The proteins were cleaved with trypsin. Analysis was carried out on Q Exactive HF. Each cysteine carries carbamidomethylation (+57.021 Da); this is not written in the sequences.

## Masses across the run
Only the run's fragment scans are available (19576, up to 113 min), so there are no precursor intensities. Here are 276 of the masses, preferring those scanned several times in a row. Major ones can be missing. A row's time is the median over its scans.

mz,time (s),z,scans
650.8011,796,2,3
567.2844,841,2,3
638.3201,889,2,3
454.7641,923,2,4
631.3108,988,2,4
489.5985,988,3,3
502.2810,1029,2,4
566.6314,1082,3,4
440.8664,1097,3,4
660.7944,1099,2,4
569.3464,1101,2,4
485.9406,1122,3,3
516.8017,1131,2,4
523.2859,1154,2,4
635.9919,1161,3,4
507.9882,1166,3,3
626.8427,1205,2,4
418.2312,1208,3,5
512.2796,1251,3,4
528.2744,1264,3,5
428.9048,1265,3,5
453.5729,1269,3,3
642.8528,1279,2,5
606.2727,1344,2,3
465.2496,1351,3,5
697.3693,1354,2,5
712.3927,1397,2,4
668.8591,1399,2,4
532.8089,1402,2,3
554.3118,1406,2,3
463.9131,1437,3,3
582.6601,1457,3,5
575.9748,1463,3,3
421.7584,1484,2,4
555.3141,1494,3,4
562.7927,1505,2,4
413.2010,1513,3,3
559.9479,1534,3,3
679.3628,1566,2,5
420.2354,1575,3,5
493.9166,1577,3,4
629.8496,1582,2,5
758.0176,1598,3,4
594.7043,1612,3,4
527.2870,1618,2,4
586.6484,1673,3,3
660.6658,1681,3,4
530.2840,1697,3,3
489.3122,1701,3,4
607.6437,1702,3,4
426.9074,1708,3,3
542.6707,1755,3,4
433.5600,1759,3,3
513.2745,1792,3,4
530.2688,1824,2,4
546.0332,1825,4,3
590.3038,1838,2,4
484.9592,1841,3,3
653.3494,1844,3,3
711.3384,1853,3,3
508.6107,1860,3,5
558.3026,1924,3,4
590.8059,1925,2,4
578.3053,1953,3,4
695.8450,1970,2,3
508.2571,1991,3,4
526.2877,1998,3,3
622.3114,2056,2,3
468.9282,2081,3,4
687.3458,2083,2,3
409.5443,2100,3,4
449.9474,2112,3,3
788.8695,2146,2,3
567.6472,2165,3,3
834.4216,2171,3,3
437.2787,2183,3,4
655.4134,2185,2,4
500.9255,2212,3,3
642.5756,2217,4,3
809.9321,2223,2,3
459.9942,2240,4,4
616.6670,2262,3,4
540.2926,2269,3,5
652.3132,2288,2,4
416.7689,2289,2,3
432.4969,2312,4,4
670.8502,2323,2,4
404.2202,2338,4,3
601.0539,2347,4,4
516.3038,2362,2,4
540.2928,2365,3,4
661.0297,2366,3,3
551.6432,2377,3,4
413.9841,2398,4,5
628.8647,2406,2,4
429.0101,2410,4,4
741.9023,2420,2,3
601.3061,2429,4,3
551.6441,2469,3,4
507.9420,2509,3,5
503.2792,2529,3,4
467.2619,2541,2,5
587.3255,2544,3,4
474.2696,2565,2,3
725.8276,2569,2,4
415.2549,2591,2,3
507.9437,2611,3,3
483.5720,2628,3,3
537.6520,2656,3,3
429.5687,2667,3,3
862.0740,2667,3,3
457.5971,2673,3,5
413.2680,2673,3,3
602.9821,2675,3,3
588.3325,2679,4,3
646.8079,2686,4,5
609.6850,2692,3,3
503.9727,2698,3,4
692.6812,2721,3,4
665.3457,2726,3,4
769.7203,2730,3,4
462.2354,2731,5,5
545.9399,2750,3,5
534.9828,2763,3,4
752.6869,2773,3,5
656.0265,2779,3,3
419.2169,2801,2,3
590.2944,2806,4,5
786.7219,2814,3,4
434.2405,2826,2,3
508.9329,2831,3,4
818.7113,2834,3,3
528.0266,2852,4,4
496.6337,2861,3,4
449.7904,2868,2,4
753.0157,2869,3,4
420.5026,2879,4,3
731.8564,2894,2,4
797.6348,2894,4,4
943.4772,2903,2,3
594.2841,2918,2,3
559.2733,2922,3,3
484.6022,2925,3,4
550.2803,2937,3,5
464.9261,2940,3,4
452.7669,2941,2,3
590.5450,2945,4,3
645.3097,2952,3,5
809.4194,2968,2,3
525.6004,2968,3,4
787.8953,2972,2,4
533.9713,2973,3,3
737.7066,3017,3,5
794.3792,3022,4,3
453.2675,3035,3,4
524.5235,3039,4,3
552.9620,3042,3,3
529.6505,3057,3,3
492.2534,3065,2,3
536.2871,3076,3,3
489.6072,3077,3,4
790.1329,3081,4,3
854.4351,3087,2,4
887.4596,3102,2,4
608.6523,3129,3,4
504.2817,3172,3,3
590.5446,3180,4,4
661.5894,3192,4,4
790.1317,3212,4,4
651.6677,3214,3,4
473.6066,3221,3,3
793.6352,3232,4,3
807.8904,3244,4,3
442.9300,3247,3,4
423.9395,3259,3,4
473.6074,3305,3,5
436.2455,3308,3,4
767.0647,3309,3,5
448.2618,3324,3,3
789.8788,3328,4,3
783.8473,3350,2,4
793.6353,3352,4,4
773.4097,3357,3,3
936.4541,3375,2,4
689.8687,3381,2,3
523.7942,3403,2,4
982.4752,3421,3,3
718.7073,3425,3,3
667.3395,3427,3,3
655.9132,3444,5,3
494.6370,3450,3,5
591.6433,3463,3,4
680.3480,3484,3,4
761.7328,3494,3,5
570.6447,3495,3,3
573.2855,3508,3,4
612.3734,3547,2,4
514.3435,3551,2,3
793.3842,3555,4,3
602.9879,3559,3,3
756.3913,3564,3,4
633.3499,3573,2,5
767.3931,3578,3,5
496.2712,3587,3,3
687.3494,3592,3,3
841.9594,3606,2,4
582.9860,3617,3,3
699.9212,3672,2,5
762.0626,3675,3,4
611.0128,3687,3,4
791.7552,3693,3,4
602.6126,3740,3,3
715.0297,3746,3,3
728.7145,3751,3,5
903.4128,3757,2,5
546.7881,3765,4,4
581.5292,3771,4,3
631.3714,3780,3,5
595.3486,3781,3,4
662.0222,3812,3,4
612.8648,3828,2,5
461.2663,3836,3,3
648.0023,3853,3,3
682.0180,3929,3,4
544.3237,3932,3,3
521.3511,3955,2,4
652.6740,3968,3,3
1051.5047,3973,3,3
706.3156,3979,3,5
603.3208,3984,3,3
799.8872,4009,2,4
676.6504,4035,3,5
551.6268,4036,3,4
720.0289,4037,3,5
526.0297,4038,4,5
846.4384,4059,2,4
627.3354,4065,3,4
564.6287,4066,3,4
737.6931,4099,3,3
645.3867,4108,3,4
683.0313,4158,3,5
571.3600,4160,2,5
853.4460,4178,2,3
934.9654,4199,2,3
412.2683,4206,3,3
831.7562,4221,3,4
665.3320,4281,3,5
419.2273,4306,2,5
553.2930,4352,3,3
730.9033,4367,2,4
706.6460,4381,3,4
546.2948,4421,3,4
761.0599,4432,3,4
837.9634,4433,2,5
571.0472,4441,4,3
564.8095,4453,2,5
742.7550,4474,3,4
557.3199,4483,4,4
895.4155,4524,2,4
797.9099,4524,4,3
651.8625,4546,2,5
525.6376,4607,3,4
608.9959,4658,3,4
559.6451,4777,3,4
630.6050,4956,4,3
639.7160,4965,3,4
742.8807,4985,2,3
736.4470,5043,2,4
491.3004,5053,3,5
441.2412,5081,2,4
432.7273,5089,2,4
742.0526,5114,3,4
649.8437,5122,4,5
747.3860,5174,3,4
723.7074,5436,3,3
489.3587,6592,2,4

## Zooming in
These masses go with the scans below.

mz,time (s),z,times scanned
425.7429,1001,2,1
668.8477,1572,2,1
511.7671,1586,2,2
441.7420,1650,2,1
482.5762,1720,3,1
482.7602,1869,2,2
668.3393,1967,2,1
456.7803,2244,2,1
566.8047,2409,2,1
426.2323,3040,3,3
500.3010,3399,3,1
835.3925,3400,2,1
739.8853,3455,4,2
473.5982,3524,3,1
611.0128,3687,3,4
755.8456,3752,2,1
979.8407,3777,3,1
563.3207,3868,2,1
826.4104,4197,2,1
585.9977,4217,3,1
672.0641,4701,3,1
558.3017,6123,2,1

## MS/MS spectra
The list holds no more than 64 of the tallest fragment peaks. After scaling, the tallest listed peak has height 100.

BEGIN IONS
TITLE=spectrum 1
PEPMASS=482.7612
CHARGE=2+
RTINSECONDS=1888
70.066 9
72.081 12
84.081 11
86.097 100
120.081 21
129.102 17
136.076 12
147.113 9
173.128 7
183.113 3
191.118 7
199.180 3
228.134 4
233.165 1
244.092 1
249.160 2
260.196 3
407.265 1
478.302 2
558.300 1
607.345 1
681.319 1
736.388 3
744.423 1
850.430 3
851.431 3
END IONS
Call: INEEAFLK picked at isotope +1 (confident)
What each peak is: 86.097: L/I immonium | 120.081: F immonium | 129.102: y1-H2O | 84.081: K-NH3 immonium | 147.113: y1 | 228.134: b2 | 736.388: y6 | 260.196: y2 | 851.431: y7 13C | 850.430: y7 | 478.302: y4 | 244.092: int NE | 407.265: y3 | 607.345: y5

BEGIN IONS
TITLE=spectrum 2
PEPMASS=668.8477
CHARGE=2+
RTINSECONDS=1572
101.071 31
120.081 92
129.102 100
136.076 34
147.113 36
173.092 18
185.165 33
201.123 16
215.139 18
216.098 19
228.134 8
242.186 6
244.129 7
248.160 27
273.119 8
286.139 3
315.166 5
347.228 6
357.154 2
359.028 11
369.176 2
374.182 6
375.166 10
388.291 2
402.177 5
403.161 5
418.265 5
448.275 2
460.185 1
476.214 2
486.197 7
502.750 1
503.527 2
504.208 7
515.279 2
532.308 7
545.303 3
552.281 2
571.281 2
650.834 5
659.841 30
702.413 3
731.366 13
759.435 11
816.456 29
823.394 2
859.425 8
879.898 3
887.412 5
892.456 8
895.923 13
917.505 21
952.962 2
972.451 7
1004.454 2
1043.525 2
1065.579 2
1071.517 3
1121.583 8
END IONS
Call: QSGFTGGGINAVTK (confident)
What each peak is: 129.102: y1-H2O | 120.081: F immonium | 147.113: y1 | 101.071: a1 | 659.841: precursor-H2O 2+ | 816.456: y9 | 248.160: y2 | 917.505: y10 | 216.098: b2 | 201.123: int VT | 759.435: y8 | 273.119: b3 | 228.134: int IN | 1121.583: y12 | 532.308: y5 | 504.208: b5-NH3 | 972.451: b11-H2O | 347.228: y3 | 403.161: b4-NH3 | 418.265: y4 | 402.177: b4-H2O | 702.413: y7 | 1071.517: b12-H2O | 515.279: y5-NH3

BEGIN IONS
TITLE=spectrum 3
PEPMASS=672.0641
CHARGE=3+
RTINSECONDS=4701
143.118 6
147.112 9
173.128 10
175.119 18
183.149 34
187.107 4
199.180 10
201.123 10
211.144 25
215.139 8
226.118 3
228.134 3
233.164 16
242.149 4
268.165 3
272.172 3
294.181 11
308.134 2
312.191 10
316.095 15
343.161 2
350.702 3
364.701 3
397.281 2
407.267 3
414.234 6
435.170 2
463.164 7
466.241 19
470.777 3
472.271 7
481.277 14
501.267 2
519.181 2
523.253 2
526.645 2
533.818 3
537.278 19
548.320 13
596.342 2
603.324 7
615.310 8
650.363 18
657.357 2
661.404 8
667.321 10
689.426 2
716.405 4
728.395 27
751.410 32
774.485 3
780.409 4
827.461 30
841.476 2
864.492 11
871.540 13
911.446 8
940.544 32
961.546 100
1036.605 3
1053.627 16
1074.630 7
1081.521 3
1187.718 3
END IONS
Call: GLDKSNLVLIPLTLAGYAR (confident)
What each peak is: 961.546: y9 | 183.149: int IP-CO | 940.544: b9 | 751.410: y7 | 827.461: b8 | 728.395: b7 | 211.144: int IP | 537.278: y5 | 466.241: y4 | 650.363: y6 | 175.119: y1 | 1053.627: b10 | 481.277: y9 2+ | 864.492: y8 | 294.181: int PLT-H2O | 312.191: int PLT | 215.139: int LT | 615.310: b6 | 1074.630: y10 | 472.271: y9-H2O 2+ | 414.234: b4 | 143.118: a2 | 242.149: int LAG | 1187.718: y11 | 228.134: int NL | 470.777: b9 2+ | 364.701: b7 2+ | 1036.605: b10-NH3 | 501.267: b5

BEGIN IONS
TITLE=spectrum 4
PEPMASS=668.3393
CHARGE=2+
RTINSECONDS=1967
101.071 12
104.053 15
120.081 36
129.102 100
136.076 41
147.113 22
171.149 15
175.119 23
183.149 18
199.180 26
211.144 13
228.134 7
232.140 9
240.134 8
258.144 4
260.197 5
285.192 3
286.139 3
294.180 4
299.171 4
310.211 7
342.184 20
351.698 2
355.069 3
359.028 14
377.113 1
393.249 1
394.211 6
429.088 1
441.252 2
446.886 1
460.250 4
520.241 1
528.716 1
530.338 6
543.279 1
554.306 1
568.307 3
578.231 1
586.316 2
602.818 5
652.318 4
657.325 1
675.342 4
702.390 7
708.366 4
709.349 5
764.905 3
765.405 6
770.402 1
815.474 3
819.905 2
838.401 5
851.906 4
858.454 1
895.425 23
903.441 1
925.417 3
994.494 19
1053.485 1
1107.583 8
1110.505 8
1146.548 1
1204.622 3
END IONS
Call: MPIVGYNTPSTR (confident)
What each peak is: 136.076: Y immonium | 175.119: y1 | 895.425: y8 | 342.184: b3 | 994.494: y9 | 104.053: M immonium | 1107.583: y10 | 310.211: int PIV | 602.818: y11 2+ | 838.401: y7 | 675.342: y6 | 460.250: y4 | 1204.622: y11 | 286.139: int TPS | 441.252: b4 | 657.325: y6-H2O

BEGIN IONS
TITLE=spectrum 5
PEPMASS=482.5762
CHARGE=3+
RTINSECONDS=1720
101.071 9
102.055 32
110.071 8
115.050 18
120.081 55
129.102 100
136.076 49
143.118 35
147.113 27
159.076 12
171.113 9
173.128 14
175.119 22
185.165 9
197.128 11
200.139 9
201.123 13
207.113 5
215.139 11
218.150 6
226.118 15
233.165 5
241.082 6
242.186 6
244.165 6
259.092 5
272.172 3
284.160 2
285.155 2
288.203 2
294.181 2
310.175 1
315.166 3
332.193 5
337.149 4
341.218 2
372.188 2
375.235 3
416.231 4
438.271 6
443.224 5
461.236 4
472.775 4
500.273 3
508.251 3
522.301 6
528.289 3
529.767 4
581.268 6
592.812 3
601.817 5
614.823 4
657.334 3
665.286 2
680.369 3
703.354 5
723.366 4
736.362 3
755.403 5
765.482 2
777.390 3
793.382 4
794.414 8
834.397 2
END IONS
Call: unknown

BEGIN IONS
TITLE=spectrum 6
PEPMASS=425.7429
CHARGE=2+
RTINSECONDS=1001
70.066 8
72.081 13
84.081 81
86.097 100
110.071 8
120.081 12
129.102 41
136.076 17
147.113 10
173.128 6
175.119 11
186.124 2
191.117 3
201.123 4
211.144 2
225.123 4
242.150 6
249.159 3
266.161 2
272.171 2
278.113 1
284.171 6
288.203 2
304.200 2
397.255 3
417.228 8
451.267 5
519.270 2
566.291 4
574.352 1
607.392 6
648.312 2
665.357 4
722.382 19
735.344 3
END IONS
Call: KGVDYIR (possible) / KGVDYLR (possible)
Mass alone cannot separate the I and L versions.
What each peak is under the best match: 86.097: L/I immonium | 84.081: K-NH3 immonium | 722.382: y6 | 136.076: Y immonium | 72.081: V immonium | 175.119: y1 | 417.228: precursor-NH3 2+ | 451.267: y3 | 566.291: y4 | 665.357: y5 | 186.124: b2 | 288.203: y2

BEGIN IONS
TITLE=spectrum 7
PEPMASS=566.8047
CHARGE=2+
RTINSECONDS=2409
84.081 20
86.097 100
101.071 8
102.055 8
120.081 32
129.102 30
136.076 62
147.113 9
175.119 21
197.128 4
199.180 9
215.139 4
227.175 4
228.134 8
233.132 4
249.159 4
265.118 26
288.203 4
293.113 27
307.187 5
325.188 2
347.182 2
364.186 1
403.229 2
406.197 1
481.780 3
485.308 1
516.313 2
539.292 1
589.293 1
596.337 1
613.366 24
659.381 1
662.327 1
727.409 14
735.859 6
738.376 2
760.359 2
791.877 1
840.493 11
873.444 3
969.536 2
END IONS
Call: YEINPIIDR (confident)
What each peak is: 86.097: L/I immonium | 136.076: Y immonium | 293.113: b2 | 265.118: a2 | 613.366: y5 | 175.119: y1 | 727.409: y6 | 840.493: y7 | 199.180: int II-CO | 102.055: E immonium | 228.134: int IN | 307.187: y5 2+ | 227.175: int II | 403.229: y3 | 969.536: y8 | 516.313: y4 | 325.188: int INP | 596.337: y5-NH3 | 406.197: b3

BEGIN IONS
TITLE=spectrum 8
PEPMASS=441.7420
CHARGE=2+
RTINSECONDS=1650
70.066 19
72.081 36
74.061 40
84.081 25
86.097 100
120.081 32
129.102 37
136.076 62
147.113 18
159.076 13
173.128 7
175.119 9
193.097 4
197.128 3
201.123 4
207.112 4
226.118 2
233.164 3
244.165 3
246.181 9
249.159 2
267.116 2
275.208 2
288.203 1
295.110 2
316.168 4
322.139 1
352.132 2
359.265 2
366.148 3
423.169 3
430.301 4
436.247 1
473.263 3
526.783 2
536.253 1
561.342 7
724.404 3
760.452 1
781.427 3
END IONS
Call: TGYMAIVK (confident)
What each peak is: 86.097: L/I immonium | 136.076: Y immonium | 74.061: a1 | 129.102: y1-H2O | 72.081: V immonium | 84.081: K-NH3 immonium | 147.113: y1 | 159.076: b2 | 246.181: y2 | 561.342: y5 | 430.301: y4 | 316.168: int MAI | 781.427: y7 | 724.404: y6 | 366.148: int YMA | 423.169: int GYMA | 267.116: int YM-CO | 352.132: int GYM | 359.265: y3 | 295.110: int YM | 322.139: b3

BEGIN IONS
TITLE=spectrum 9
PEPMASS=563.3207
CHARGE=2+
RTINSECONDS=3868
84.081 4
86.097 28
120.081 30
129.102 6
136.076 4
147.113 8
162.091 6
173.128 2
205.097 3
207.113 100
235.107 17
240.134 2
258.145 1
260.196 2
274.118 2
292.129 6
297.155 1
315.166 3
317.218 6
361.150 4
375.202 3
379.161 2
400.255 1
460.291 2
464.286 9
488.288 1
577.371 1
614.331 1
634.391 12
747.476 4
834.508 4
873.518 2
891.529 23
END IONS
Call: SFGSIGIFGIK (confident)
What each peak is: 207.113: a2 | 120.081: F immonium | 86.097: L/I immonium | 891.529: y9 | 235.107: b2 | 634.391: y6 | 464.286: y4 | 147.113: y1 | 129.102: y1-H2O | 317.218: y3 | 292.129: b3 | 747.476: y7 | 84.081: K-NH3 immonium | 361.150: b4-H2O | 834.508: y8 | 375.202: int GIFG | 315.166: int GSIG | 205.097: int FG | 873.518: y9-H2O | 260.196: y2 | 379.161: b4 | 274.118: b3-H2O | 240.134: int GSI-H2O | 258.145: int GSI | 577.371: y5

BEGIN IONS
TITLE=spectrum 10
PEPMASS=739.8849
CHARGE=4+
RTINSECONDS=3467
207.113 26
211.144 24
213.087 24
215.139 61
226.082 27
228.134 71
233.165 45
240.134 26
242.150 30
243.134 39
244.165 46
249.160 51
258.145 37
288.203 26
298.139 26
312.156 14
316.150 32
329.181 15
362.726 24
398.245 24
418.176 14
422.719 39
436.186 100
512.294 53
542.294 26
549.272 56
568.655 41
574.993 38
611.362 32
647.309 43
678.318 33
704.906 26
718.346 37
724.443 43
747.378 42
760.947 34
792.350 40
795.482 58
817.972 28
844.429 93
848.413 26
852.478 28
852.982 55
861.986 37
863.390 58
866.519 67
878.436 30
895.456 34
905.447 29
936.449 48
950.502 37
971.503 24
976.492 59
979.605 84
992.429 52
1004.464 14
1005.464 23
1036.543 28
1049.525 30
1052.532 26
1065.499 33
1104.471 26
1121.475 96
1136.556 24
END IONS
Call: RINQVLAALKENGINSIEEANEICEK picked at isotope +1 (possible) / RINQVLAALKEN[Deamidated]GINSIEEANEICEK (unlikely) / RINQVLAALKENGIN[Deamidated]SIEEANEICEK (unlikely)
A deamidated peptide is hard to tell from a heavier isotope of the unmodified one.
What each peak is under the best match: 436.186: y3 | 1121.475: y9 | 979.605: b9 | 228.134: int IN | 866.519: b8 | 215.139: int IE-CO | 795.482: b7 | 863.390: y7 | 549.272: y4 | 852.982: b16-H2O 2+ 13C | 512.294: b4 | 992.429: y8 | 724.443: b6 | 792.350: y6 | 243.134: int IE | 258.145: y2-H2O | 760.947: b14 2+ | 678.318: y5 | 611.362: b5 | 852.478: b16-H2O 2+ | 817.972: b15 2+ | 398.245: b7 2+ | 362.726: b6 2+ | 418.176: y3-H2O

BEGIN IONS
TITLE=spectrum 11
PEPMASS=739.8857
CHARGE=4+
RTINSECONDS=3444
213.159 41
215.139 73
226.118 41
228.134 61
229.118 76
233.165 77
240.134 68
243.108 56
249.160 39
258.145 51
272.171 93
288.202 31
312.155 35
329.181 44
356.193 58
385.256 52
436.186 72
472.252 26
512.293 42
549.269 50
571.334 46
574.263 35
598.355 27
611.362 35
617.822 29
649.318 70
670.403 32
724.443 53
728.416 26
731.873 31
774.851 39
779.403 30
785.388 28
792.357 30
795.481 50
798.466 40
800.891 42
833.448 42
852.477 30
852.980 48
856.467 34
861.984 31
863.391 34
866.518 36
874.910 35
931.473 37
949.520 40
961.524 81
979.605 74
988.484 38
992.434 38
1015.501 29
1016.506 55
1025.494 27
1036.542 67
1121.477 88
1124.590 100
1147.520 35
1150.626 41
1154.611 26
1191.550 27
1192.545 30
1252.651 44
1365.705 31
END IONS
Call: RINQVLAALKEN[Deamidated]GINSIEEANEICEK (likely) / RINQVLAALKENGIN[Deamidated]SIEEANEICEK (unlikely) / RINQVLAALKENGINSIEEANEICEK picked at isotope +1 (unlikely)
A deamidated peptide is hard to tell from a heavier isotope of the unmodified one.
What each peak is under the best match: 1121.477: y9 | 979.605: b9 | 436.186: y3 | 356.193: int INQ | 724.443: b6 | 258.145: y2-H2O | 549.269: y4 | 795.481: b7 | 852.980: b16-H2O 2+ | 1252.651: b23-NH3 2+ | 512.293: b4 | 992.434: y8 | 866.518: b8 | 611.362: b5 | 863.391: y7 | 861.984: b16 2+ | 792.357: y6

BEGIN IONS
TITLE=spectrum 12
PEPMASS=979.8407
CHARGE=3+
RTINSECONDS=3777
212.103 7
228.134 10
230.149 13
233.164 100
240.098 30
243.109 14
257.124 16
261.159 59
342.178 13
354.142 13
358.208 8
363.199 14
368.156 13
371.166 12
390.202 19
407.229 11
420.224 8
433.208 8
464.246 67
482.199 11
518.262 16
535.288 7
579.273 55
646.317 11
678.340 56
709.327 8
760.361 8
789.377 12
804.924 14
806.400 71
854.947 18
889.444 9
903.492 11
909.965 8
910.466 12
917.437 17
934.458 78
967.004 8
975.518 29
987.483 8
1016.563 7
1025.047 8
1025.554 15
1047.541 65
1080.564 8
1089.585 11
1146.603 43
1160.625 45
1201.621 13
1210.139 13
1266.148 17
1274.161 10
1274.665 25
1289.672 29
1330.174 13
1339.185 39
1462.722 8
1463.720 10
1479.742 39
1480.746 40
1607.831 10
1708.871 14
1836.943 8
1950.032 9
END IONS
Call: no reliable match

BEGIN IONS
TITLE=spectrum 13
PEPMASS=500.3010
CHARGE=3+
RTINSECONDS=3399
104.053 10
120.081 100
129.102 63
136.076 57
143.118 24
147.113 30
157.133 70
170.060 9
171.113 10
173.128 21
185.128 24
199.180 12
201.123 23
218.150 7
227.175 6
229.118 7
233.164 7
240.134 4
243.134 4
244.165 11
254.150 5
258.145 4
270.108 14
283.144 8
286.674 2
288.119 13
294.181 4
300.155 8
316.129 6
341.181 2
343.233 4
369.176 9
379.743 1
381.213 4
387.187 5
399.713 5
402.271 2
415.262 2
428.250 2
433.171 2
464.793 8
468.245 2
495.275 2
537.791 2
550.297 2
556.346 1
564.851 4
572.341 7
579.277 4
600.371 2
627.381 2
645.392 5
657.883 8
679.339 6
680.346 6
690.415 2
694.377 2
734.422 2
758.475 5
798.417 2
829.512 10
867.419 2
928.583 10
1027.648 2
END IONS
Call: ALDATVVAIKDALAK (confident)
What each peak is: 157.133: a2 | 129.102: y1-H2O | 147.113: y1 | 185.128: b2 | 201.123: y2-NH3 | 270.108: int DAT-H2O | 288.119: int DAT | 829.512: y8 | 928.583: y9 | 464.793: y9 2+ | 657.883: y13 2+ | 300.155: b3 | 218.150: y2 | 387.187: int DATV | 758.475: y7 | 645.392: y6 | 564.851: y11 2+ | 627.381: y6-H2O | 1027.648: y10 | 402.271: y4 | 600.371: y12 2+ | 428.250: int AIKD | 415.262: y8 2+ | 379.743: y7 2+

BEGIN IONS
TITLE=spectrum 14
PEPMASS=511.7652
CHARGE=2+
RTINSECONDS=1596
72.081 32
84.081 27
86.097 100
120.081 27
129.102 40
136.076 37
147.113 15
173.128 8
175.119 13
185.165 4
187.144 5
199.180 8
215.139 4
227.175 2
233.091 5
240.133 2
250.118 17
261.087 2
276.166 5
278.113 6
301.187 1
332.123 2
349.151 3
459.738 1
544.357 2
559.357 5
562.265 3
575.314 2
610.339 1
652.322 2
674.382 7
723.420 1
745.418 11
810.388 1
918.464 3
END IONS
Call: NYAN[Deamidated]GTILR (confident)
What each peak is: 86.097: L/I immonium | 136.076: Y immonium | 250.118: a2 | 175.119: y1 | 745.418: y7 | 199.180: int IL-CO | 674.382: y6 | 278.113: b2 | 187.144: int TI-CO | 559.357: y5 | 215.139: int TI | 349.151: b3 | 261.087: b2-NH3 | 227.175: int IL | 332.123: b3-NH3

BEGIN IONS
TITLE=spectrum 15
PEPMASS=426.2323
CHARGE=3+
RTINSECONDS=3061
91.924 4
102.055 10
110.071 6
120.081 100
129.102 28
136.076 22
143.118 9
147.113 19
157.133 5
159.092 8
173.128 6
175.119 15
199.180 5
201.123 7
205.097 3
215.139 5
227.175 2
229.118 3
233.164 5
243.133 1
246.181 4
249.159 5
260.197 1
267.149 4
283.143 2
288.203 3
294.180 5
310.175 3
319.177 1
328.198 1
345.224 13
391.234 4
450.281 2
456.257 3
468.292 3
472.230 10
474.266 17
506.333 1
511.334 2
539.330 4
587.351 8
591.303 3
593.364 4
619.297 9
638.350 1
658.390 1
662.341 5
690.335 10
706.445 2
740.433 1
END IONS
Call: RWEFALEGLR (confident)
What each peak is: 120.081: F immonium | 474.266: y4 | 175.119: y1 | 345.224: y3 | 472.230: b3 | 102.055: E immonium | 690.335: b5 | 619.297: b4 | 159.092: W immonium | 587.351: y5 | 662.341: a5 | 294.180: y5 2+ | 215.139: int LE-CO | 456.257: y4-H2O | 591.303: a4 | 288.203: y2 | 243.133: int LE | 658.390: y6 | 328.198: y3-NH3

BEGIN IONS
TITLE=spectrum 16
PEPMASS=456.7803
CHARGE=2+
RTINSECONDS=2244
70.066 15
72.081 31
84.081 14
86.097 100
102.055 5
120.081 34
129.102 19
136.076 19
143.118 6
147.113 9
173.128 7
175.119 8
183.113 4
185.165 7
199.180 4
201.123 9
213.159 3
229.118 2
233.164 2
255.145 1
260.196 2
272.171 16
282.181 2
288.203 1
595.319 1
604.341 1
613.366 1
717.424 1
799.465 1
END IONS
Call: ISVILDPR (probable)
What each peak is: 86.097: L/I immonium | 72.081: V immonium | 272.171: y2 | 70.066: P immonium | 201.123: b2 | 175.119: y1 | 185.165: int VI-CO | 173.128: a2 | 183.113: b2-H2O | 213.159: int VI | 282.181: b3-H2O | 229.118: int LD | 255.145: y2-NH3 | 799.465: y7 | 613.366: y5

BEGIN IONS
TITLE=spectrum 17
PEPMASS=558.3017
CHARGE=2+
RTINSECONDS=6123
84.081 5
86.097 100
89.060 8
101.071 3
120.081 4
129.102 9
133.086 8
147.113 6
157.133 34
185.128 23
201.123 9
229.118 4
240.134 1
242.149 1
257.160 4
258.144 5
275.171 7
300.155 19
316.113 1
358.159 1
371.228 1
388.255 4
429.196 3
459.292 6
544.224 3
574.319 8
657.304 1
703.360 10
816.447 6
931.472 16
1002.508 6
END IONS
Call: LADLEDALQK (confident)
What each peak is: 86.097: L/I immonium | 157.133: a2 | 185.128: b2 | 300.155: b3 | 931.472: y8 | 703.360: y6 | 201.123: int DL-CO | 129.102: y1-H2O | 574.319: y5 | 275.171: y2 | 147.113: y1 | 1002.508: y9 | 459.292: y4 | 816.447: y7 | 258.144: y2-NH3 | 84.081: K-NH3 immonium | 229.118: int DL | 388.255: y3 | 257.160: y2-H2O | 101.071: Q immonium | 429.196: int ADLE | 316.113: int EDA | 358.159: int DLE | 242.149: int LQ | 657.304: b6 | 371.228: y3-NH3

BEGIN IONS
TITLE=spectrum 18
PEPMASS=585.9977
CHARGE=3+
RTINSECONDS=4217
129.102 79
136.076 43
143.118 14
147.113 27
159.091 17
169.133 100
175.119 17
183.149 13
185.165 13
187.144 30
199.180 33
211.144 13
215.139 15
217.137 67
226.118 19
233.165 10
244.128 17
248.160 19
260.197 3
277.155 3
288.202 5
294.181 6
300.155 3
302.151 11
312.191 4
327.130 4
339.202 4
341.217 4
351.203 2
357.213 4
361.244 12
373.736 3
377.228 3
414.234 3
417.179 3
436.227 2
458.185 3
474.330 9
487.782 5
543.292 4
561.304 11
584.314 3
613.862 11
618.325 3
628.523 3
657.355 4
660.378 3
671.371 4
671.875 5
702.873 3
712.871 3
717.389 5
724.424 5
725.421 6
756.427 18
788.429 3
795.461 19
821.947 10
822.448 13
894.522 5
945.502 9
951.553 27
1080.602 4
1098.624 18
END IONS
Call: LMGLDKFGVASYLLTK (confident)
What each peak is: 129.102: y1-H2O | 217.137: a2 | 136.076: Y immonium | 147.113: y1 | 951.553: y9 | 248.160: y2 | 795.461: y7 | 1098.624: y10 | 756.427: y14 2+ | 822.448: y15 2+ 13C | 361.244: y3 | 613.862: y11 2+ | 302.151: b3 | 821.947: y15 2+ | 474.330: y4 | 671.875: y12 2+ 13C | 724.424: y6 | 894.522: y8 | 1080.602: y10-H2O | 671.371: y12 2+ | 357.213: int LDK | 414.234: int GLDK | 417.179: int MGLD

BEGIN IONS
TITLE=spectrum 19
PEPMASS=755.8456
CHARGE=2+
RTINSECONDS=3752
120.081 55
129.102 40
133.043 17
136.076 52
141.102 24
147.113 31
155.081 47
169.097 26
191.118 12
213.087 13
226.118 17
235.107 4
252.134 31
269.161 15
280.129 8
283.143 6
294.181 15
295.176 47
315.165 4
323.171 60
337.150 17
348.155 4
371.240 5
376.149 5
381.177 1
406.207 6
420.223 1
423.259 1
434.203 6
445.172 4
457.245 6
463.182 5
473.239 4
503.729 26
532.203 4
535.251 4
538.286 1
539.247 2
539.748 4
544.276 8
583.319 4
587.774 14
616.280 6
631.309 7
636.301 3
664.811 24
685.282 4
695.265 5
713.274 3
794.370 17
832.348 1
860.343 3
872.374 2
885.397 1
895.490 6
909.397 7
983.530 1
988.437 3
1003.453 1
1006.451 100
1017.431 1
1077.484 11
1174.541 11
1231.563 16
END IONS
Call: [Gln->pyro-Glu]-QAPGPAPDYSSYFK (confident)
What each peak is: 1006.451: y8 | 323.171: int APGP | 120.081: F immonium | 136.076: Y immonium | 155.081: a2 | 129.102: y1-H2O | 147.113: y1 | 252.134: a3 | 503.729: y8 2+ | 169.097: int AP | 664.811: y12 2+ | 141.102: int AP-CO | 794.370: y6 | 226.118: int APG | 337.150: b4 | 1231.563: y11 | 294.181: y2 | 587.774: y10 2+ | 213.087: int PD | 1174.541: y10 | 1077.484: y9 | 280.129: b3 | 544.276: y4 | 631.309: y5 | 909.397: y7 | 406.207: a5 | 457.245: y3 | 434.203: b5 | 616.280: y11 2+ | 376.149: int PDY | 463.182: int PDYS | 535.251: int PGPAPD | 713.274: int PDYSSY | 988.437: y8-H2O | 539.247: y9 2+ | 381.177: int PAPD | 420.223: int PGPAP

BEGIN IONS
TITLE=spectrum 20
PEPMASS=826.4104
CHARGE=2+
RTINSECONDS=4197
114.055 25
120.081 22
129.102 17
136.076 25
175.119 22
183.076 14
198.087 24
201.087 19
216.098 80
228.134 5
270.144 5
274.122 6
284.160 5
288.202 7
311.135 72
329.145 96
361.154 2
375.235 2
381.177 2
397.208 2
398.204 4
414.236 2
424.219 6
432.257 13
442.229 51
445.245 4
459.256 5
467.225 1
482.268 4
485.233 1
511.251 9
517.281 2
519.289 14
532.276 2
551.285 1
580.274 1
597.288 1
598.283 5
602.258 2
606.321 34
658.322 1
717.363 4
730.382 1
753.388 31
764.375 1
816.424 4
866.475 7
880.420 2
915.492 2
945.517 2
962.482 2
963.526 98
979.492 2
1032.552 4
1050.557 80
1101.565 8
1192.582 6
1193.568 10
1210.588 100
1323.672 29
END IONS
Call: [Acetyl]-ASQLCSPIFSSGSLR (confident)
What each peak is: 1210.588: y11 | 963.526: y9 | 329.145: b3 | 1050.557: y10 | 216.098: int SQ | 311.135: b3-H2O | 442.229: b4 | 606.321: y6 | 753.388: y7 | 1323.672: y12 | 114.055: b1 | 198.087: int SQ-H2O | 175.119: y1 | 120.081: F immonium | 201.087: b2 | 183.076: b2-H2O | 519.289: y5 | 432.257: y4 | 1193.568: y11-NH3 | 866.475: y8 | 288.202: y2 | 424.219: b4-H2O | 1192.582: y11-H2O | 274.122: int LC | 1032.552: y10-H2O | 717.363: y13-H2O 2+ | 482.268: y9 2+ | 445.245: int SPIF | 414.236: a4 | 375.235: y3 | 945.517: y9-H2O | 361.154: int LCS | 602.258: b5 | 532.276: int PIFSS | 597.288: y11-NH3 2+

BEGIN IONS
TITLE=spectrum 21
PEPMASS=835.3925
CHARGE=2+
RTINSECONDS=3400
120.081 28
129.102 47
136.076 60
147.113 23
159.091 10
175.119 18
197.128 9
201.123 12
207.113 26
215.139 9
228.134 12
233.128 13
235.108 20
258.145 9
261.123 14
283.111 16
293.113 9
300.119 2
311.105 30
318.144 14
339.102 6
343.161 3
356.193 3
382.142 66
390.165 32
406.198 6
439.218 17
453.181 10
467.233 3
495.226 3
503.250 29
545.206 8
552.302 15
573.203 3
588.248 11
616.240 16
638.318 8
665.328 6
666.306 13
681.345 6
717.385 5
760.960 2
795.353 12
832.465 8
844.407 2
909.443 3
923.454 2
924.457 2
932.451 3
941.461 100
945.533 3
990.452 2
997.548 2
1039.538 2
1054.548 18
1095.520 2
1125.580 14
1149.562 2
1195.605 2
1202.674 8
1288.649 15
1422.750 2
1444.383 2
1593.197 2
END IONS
Call: AYM[Oxidation]YAIPYELYEK (confident)
What each peak is: 941.461: y7 | 382.142: b3 | 136.076: Y immonium | 129.102: y1-H2O | 390.165: int PYE | 311.105: int YM[Oxidation] | 503.250: int IPYE | 207.113: a2 | 147.113: y1 | 235.108: b2 | 1054.548: y8 | 439.218: y3 | 616.240: b5 | 283.111: int YM[Oxidation]-CO | 1288.649: y10 | 552.302: y4 | 1125.580: y9 | 318.144: b3-CH4SO | 261.123: int PY | 233.128: int PY-CO | 795.353: int PYELYE | 588.248: a5 | 258.145: y2-H2O | 293.113: int YE | 545.206: b4 | 665.328: b6-CH4SO | 681.345: y5 | 406.198: int YEL | 495.226: int M[Oxidation]YAI | 844.407: y6 | 924.457: y7-H2O 13C | 923.454: y7-H2O

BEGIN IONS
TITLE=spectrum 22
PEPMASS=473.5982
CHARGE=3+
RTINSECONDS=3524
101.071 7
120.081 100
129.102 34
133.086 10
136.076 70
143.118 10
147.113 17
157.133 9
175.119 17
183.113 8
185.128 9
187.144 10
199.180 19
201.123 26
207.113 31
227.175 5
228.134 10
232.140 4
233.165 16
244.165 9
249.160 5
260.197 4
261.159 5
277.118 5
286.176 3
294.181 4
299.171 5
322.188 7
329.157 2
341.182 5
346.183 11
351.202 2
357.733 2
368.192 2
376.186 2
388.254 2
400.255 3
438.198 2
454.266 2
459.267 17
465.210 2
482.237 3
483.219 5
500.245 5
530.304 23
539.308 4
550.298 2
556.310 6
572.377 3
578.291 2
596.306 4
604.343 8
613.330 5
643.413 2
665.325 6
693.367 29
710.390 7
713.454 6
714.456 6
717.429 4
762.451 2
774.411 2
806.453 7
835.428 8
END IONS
Call: LNANSIIYALNGR (confident)
What each peak is: 136.076: Y immonium | 693.367: y6 | 530.304: y5 | 459.267: y4 | 175.119: y1 | 346.183: y3 | 228.134: b2 | 806.453: y7 | 500.245: b5 | 299.171: b3 | 483.219: b5-NH3 | 613.330: b6 | 596.306: b6-NH3 | 232.140: y2 | 482.237: b5-H2O | 329.157: y3-NH3

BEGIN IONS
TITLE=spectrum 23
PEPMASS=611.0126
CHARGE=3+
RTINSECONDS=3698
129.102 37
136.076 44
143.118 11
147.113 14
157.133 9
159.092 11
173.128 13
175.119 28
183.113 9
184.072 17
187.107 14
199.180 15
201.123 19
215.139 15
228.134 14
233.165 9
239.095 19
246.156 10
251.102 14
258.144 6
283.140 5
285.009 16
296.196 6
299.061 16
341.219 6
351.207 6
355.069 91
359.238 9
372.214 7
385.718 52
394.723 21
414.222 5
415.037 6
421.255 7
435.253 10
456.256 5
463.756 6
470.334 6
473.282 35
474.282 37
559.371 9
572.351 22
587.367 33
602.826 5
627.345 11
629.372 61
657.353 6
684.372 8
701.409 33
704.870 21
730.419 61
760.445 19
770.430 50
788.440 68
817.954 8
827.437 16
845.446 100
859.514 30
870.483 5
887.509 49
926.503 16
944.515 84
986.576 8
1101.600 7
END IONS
Call: RFGLLNSVVDTGVNLAR (confident)
What each peak is: 845.446: y8 | 944.515: y9 | 788.440: b7 | 629.372: y6 | 730.419: y7 | 385.718: b7-H2O 2+ | 770.430: b7-H2O | 887.509: b8 | 474.282: b4 | 473.282: y4 | 587.367: b5 | 701.409: b6 | 859.514: a8 | 175.119: y1 | 572.351: y5 | 394.723: b7 2+ | 760.445: a7 | 926.503: y9-H2O | 827.437: y8-H2O | 228.134: int LN | 187.107: int SV | 435.253: b8-H2O 2+ | 246.156: y2 | 559.371: a5 | 359.238: y3 | 986.576: b9 | 1101.600: b10 | 258.144: int TGV | 341.219: int LLN | 463.756: y9-H2O 2+ | 351.207: b6 2+ | 414.222: y8-H2O 2+ | 870.483: b8-NH3 | 456.256: y4-NH3

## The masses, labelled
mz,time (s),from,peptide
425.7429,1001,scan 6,KGVDYIR (I or L uncertain)
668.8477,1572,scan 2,QSGFTGGGINAVTK
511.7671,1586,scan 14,NYAN[Deamidated]GTILR
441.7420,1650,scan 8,TGYMAIVK
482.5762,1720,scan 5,unassigned
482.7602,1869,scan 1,INEEAFLK picked at isotope +1
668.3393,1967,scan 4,MPIVGYNTPSTR
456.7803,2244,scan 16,ISVILDPR
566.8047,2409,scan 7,YEINPIIDR
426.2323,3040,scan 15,RWEFALEGLR
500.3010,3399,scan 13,ALDATVVAIKDALAK
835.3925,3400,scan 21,AYM[Oxidation]YAIPYELYEK
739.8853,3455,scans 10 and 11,RINQVLAALKEN[Deamidated]GINSIEEANEICEK (uncertain)
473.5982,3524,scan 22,LNANSIIYALNGR
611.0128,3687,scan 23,RFGLLNSVVDTGVNLAR
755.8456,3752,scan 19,[Gln->pyro-Glu]-QAPGPAPDYSSYFK
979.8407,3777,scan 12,unassigned
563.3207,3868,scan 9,SFGSIGIFGIK
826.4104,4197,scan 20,[Acetyl]-ASQLCSPIFSSGSLR
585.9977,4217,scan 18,LMGLDKFGVASYLLTK
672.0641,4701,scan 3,GLDKSNLVLIPLTLAGYAR
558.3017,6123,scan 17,LADLEDALQK